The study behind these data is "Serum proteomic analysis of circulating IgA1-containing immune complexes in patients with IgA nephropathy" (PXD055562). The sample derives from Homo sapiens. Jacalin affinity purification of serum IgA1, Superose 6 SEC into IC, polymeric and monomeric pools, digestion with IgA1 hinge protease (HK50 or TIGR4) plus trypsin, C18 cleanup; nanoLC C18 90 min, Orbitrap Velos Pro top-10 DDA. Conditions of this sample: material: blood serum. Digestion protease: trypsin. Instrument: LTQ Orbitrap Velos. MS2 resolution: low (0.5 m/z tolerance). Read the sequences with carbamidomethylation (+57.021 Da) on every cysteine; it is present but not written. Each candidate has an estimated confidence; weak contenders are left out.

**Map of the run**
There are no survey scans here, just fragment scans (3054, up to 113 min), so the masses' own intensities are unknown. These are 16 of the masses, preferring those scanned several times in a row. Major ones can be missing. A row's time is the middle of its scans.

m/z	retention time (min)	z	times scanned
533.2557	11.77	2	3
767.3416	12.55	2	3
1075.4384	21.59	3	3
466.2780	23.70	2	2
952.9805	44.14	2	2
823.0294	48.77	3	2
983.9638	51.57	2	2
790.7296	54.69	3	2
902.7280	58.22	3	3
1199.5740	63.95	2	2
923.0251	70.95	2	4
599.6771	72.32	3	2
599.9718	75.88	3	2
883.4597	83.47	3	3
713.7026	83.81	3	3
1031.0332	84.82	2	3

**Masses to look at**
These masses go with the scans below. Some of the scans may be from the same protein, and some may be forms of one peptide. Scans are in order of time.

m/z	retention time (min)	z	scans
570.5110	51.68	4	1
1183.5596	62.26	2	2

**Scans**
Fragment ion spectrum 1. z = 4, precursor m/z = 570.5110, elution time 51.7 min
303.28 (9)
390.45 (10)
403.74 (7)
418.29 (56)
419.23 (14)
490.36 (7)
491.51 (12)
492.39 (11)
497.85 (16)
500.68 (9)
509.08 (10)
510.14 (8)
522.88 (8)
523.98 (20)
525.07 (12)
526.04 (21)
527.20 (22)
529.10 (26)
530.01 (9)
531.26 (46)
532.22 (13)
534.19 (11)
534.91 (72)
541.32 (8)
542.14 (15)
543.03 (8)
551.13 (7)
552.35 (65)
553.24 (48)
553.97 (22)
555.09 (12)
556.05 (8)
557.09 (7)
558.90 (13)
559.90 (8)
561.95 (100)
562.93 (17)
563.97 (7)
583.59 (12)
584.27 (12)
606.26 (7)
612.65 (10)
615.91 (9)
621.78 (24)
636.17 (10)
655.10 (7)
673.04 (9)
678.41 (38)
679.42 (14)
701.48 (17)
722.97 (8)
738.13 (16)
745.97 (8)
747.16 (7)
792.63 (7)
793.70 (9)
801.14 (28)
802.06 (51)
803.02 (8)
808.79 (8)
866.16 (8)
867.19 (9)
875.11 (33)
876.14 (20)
Top candidate: DM(ox)HQGSELSRMGVSEASTGQR [70%]; else DMHQGSELSRM(ox)GVSEASTGQR [10%]
Too few site-determining ions to place the modification firmly.
Protein: Oxysterol-binding protein-related protein 7 (OSBPL7, Q9BZF2), if the peptide is right
Fragment annotation under the best match:
- 303.28: y2
- 418.29: y8 2+
- 561.95: y11 2+
- 801.14: b7
- 722.97: b13 2+

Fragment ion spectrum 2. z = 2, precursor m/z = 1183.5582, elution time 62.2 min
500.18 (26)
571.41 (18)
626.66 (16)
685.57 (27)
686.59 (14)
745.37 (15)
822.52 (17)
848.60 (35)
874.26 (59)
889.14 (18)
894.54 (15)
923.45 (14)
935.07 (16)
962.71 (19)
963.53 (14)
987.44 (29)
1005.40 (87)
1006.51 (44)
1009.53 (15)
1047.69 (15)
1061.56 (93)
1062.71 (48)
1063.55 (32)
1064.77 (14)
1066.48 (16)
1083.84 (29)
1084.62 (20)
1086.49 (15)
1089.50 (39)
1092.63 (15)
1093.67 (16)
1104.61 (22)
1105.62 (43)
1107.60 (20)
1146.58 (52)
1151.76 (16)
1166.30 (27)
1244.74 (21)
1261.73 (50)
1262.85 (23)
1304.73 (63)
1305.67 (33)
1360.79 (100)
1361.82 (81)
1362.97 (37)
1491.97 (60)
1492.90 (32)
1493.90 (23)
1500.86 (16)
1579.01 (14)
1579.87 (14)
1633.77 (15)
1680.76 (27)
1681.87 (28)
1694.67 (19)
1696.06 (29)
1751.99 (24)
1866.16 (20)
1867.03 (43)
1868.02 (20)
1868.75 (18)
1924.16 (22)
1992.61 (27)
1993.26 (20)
Top candidate: STGKPTLYN(deam)VSLVMSDTAGTCY [50%]; else STGKPTLYNVSLVMSDTAGTCY as its M+1 isotope [45%]
The extra dalton could be deamidation or an isotope peak.
Protein: Immunoglobulin mu heavy chain (P0DOX6)
Fragment annotation under the best match:
- 500.18: y4
- 571.41: y5
- 874.26: y8
- 1005.40: y9
- 1104.61: y10
- 1304.73: y12
- 1089.50: y20 2+
- 685.57: b7
- 848.60: b8
- 1867.03: b18
- 1924.16: b19
- 962.71: b19 2+
- 987.44: y9-H2O
- 1086.49: y10-H2O
- 1244.74: b12-H2O
- 686.59: b7 isotope
- 1006.51: y9 isotope
- 1305.67: y12 isotope
- 1868.02: b18 isotope

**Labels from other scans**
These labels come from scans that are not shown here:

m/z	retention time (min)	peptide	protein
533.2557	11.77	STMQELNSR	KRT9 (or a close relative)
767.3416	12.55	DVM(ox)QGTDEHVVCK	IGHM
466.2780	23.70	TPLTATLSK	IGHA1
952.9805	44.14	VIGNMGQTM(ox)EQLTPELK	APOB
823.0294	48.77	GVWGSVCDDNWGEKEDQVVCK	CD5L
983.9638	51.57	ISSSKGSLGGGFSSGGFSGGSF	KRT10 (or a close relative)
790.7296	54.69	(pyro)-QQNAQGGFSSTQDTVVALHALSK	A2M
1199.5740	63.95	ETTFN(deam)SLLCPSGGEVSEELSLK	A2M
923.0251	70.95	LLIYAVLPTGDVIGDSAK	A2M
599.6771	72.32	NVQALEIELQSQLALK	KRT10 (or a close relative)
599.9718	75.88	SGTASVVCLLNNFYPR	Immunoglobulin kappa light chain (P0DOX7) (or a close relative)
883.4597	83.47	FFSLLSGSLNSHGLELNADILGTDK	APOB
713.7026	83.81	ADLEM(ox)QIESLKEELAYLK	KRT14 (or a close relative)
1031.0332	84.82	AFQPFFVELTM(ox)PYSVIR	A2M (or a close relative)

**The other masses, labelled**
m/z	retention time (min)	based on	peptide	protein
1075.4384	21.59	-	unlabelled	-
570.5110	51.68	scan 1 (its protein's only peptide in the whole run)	DM(ox)HQGSELSRMGVSEASTGQR (uncertain)	OSBPL7, if the peptide is right (rests on one peptide)
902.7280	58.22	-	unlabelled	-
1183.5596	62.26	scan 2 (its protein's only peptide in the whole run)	STGKPTLYN(deam)VSLVMSDTAGTCY (uncertain)	Immunoglobulin mu heavy chain (P0DOX6) (rests on one peptide)